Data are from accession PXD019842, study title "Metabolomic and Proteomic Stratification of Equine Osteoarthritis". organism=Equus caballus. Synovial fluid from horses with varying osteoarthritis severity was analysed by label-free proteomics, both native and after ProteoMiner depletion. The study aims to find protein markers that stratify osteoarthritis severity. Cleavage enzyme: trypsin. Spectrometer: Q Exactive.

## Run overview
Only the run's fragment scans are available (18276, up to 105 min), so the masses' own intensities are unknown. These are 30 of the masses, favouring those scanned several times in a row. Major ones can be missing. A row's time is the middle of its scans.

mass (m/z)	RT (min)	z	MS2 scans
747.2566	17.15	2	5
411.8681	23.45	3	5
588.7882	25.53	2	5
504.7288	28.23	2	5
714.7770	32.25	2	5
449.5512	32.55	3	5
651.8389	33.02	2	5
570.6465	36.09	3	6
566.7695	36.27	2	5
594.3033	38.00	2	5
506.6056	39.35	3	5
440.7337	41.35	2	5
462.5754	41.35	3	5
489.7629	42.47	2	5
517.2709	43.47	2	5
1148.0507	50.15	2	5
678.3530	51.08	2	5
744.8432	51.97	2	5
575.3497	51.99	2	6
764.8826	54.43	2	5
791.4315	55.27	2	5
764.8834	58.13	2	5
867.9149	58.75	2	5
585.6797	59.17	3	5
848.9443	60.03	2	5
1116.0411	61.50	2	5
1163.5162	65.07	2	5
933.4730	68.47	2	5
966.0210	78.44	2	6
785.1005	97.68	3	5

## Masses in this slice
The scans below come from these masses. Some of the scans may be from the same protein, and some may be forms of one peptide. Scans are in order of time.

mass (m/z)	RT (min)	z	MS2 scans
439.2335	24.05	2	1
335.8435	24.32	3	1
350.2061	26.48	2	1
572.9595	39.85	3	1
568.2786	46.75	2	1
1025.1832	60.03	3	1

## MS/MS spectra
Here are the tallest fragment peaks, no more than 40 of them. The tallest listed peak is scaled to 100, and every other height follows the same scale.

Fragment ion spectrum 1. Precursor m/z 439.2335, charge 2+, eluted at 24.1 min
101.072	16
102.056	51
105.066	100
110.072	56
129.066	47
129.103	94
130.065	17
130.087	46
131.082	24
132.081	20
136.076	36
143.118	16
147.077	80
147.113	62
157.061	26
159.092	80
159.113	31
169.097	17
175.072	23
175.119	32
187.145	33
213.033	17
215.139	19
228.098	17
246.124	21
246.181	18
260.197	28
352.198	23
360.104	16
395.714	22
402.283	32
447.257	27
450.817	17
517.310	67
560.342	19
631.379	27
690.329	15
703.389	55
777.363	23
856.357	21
Sequence: SSWDRVK, 99%
Protein: Apolipoprotein A-I (APOA1, A0A9L0RR06)
Peaks accounted for:
129.10 → y1-18
130.09 → y1-17
147.08 → a2
147.11 → y1
157.06 → b2-18
159.09 → Imm-W
175.07 → b2
246.18 → y2
352.20 → y5^2+
395.71 → y6^2+
402.28 → y3
517.31 → y4
703.39 → y5

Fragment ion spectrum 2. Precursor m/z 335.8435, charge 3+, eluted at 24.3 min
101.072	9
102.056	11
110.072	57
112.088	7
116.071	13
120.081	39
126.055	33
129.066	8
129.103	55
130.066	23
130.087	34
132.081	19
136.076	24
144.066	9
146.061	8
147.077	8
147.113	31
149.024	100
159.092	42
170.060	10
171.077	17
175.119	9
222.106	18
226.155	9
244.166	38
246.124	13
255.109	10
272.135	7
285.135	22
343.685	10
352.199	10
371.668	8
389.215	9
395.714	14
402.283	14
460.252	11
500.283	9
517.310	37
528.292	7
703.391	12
Against scan 1, this peptide measures about 128.06 Da heavier. Recurring here: that scan's y1, y3, y4, y5, y5^2+ and y6^2+.
Sequence: QSSWDRVK, 99%
Protein: Apolipoprotein A-I (APOA1, A0A9L0RR06)
Peaks accounted for:
101.07 → a1
112.09 → Imm-R-17
129.10 → y1-18
130.09 → y1-17
147.11 → y1
159.09 → Imm-W
343.69 → y5-17^2+
352.20 → y5^2+
371.67 → b6-18^2+
395.71 → y6^2+
402.28 → y3
500.28 → y4-17
517.31 → y4
703.39 → y5

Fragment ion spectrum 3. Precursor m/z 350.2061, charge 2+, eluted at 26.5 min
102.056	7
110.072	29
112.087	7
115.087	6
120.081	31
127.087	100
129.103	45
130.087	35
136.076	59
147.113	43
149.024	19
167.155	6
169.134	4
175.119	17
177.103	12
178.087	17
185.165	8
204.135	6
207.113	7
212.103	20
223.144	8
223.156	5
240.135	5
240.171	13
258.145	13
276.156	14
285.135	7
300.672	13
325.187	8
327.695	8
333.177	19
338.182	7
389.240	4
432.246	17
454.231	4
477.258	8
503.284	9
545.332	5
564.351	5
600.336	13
Sequence: VPAGEVK, 95%
Protein: Ubiquitin carboxyl-terminal hydrolase 32 (USP32, A0A9L0SE36)
Peaks accounted for:
102.06 → Imm-E
129.10 → y1-18
130.09 → y1-17
147.11 → y1
169.13 → a2
240.17 → a3
300.67 → y6^2+
325.19 → b4
432.25 → y4
454.23 → b5
503.28 → y5
600.34 → y6

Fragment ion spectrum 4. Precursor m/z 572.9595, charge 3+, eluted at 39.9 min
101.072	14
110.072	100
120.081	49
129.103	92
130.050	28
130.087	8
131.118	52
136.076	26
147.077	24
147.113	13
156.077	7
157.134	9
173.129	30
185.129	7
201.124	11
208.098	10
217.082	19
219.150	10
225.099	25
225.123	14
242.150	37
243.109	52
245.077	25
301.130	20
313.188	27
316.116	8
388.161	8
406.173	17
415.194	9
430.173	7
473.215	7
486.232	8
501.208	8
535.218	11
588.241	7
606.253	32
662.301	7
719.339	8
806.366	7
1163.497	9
Sequence: LQALKDGGGASLAEYHS, 99%
Protein: Apolipoprotein A-I (APOA1, A0A9L0RR06)
Peaks accounted for:
101.07 → Imm-Q
110.07 → Imm-H
136.08 → Imm-Y
157.13 → AL-28 internal
173.13 → SL-28 internal
185.13 → AL internal
201.12 → SL internal
225.10 → y2-18
225.12 → b2-17
242.15 → b2
243.11 → y2
301.13 → YH internal
313.19 → b3
388.16 → y3-18
406.17 → y3
430.17 → EYH internal
501.21 → AEYH internal
535.22 → y4
588.24 → y5-18
606.25 → y5
719.34 → y6
806.37 → y7
1163.50 → y12

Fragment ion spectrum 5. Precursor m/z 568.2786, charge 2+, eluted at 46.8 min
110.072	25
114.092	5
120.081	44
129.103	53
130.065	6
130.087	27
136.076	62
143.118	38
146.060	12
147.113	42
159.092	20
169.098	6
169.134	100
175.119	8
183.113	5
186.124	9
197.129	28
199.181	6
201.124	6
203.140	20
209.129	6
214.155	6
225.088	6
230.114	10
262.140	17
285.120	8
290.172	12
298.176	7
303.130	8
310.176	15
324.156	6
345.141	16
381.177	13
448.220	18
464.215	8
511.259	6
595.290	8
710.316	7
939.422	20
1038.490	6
Sequence: PVTQDFWDK, 99%
Protein: Apolipoprotein A-I (APOA1, A0A9L0RR06)
Peaks accounted for:
120.08 → Imm-F
129.10 → y1-18
130.09 → y1-17
147.11 → y1
159.09 → Imm-W
169.13 → a2
183.11 → VT-18 internal
197.13 → b2
201.12 → VT internal
230.11 → TQ internal
262.14 → y2
298.18 → b3
345.14 → TQD internal
448.22 → y3
595.29 → y4
710.32 → y5
939.42 → y7
1038.49 → y8

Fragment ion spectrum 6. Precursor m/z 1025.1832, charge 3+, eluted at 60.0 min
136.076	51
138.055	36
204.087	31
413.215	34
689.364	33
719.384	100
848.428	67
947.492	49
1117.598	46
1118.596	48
Sequence: AAQAAYLVGVSDPNSQAGQQGLVEPTQFAR, 60%
Protein: Talin 1 (TLN1, A0A9L0T6A2), if the peptide is right
Peaks accounted for:
136.08 → Imm-Y
413.22 → b5
689.36 → b7
719.38 → y6
848.43 → y7
947.49 → y8
1117.60 → y10
1118.60 → y10 isotope

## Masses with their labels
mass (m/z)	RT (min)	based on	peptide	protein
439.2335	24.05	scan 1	SSWDRVK	APOA1
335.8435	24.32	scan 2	QSSWDRVK	APOA1
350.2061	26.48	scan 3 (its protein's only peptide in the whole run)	VPAGEVK	USP32 (rests on one peptide)
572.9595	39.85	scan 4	LQALKDGGGASLAEYHS	APOA1
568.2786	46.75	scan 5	PVTQDFWDK	APOA1
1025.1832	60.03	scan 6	AAQAAYLVGVSDPNSQAGQQGLVEPTQFAR (uncertain)	TLN1, if the peptide is right

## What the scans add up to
- Scans 1, 2, 4 and 5: 4 peptides of Apolipoprotein A-I (APOA1, A0A9L0RR06). These scans cover residues 28-35, 89-97 and 186-202 of its 251 residues.